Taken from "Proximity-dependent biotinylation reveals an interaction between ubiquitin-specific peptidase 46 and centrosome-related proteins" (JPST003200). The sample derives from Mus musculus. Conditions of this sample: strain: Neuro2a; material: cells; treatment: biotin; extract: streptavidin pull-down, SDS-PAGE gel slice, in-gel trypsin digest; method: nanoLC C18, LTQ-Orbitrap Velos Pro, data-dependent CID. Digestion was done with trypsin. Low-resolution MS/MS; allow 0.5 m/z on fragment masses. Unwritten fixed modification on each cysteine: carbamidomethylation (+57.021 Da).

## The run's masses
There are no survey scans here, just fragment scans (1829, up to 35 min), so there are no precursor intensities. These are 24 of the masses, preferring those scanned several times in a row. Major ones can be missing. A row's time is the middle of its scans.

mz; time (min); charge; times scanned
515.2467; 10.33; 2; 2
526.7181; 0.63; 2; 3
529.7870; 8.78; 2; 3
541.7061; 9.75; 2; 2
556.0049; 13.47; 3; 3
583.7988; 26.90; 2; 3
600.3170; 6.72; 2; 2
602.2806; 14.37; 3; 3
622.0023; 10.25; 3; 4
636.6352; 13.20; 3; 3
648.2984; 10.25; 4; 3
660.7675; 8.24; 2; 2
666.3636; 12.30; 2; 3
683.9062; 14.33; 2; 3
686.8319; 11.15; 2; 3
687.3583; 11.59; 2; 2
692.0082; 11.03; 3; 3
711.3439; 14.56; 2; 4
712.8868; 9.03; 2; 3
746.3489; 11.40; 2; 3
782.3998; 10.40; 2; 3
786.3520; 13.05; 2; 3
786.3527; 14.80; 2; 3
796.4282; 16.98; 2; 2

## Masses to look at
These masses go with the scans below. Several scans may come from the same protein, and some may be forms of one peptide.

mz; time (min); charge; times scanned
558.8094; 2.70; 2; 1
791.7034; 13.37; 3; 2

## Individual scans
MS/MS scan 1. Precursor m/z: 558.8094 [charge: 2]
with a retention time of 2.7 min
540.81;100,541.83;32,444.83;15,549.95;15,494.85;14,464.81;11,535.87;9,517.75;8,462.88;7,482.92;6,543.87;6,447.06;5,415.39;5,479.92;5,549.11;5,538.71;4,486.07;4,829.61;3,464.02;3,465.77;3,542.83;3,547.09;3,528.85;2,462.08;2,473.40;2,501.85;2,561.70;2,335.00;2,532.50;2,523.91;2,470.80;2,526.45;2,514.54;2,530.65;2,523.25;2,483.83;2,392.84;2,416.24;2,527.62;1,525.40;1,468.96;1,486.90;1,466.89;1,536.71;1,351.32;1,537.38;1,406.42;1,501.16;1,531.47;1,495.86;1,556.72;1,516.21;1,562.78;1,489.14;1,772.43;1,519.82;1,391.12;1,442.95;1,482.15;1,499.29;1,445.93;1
Fragment annotation: y4 at 473.40, y9 at 829.61, y9²⁺ at 415.39, y10²⁺ at 479.92, p-H2O²⁺ at 549.95
Potential peptides:
* ASEGGGGKGIRK [90%]
From: Acetyl-CoA carboxylase 1 (Acaca, Q5SWU9) (or a close relative)

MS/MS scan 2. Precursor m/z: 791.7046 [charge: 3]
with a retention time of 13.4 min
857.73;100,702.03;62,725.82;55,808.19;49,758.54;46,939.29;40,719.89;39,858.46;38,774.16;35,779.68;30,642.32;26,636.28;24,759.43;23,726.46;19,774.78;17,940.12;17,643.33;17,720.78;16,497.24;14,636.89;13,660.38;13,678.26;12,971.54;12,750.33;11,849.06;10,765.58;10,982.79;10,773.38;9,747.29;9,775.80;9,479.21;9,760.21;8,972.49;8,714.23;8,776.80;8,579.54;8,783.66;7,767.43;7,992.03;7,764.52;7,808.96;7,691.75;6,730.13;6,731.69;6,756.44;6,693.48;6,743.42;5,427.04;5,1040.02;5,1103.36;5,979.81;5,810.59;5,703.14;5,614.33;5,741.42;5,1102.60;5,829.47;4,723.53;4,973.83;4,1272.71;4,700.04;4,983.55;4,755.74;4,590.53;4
Fragment annotation: y10²⁺ at 579.54, y11²⁺ at 636.28, y12²⁺ at 702.03, y13²⁺ at 758.54, y14²⁺ at 808.19, y15²⁺ at 857.73, y16²⁺ at 939.29, y17²⁺ at 982.79, y19³⁺ at 725.82, b5 at 497.24, b6 at 660.38, b8 at 858.46, b9 at 971.54, b10 at 1102.60, b15²⁺ at 810.59, b5-H2O at 479.21, b6-H2O at 642.32, b7-H2O at 741.42, b9 M+1 at 972.49
Potential peptides:
* [Gln->pyro-Glu]-QSPNSYVVIMNGSCVEVDVHR [90%]
From: Acetyl-CoA carboxylase 1 (Acaca, Q5SWU9)

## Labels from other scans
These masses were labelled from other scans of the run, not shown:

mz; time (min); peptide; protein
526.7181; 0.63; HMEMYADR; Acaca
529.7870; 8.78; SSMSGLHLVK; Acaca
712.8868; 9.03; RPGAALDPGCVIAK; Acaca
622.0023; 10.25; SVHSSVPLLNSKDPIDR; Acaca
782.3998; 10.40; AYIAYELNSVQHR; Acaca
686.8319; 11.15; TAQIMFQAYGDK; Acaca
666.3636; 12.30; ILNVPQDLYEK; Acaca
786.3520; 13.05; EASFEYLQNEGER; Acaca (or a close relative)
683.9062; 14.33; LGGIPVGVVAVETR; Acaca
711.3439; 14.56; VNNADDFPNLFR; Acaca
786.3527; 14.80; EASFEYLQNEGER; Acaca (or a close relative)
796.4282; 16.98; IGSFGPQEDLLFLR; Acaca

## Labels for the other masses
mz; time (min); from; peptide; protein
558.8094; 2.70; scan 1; ASEGGGGKGIRK; Acaca (or a close relative)
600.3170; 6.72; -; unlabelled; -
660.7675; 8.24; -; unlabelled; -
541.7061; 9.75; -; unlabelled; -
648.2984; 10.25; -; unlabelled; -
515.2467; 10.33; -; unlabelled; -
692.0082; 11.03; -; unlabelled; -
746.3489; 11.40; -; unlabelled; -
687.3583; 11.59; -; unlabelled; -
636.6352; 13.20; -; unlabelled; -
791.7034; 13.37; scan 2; [Gln->pyro-Glu]-QSPNSYVVIMNGSCVEVDVHR; Acaca
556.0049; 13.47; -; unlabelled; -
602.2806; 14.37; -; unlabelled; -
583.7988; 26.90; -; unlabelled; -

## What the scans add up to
- Scans 1 and 2: 2 peptides of Acetyl-CoA carboxylase 1 (Acaca, Q5SWU9). These scans cover residues 311-322 and 687-707 of its 2345 residues. 1 of the peptides could also come from a close relative.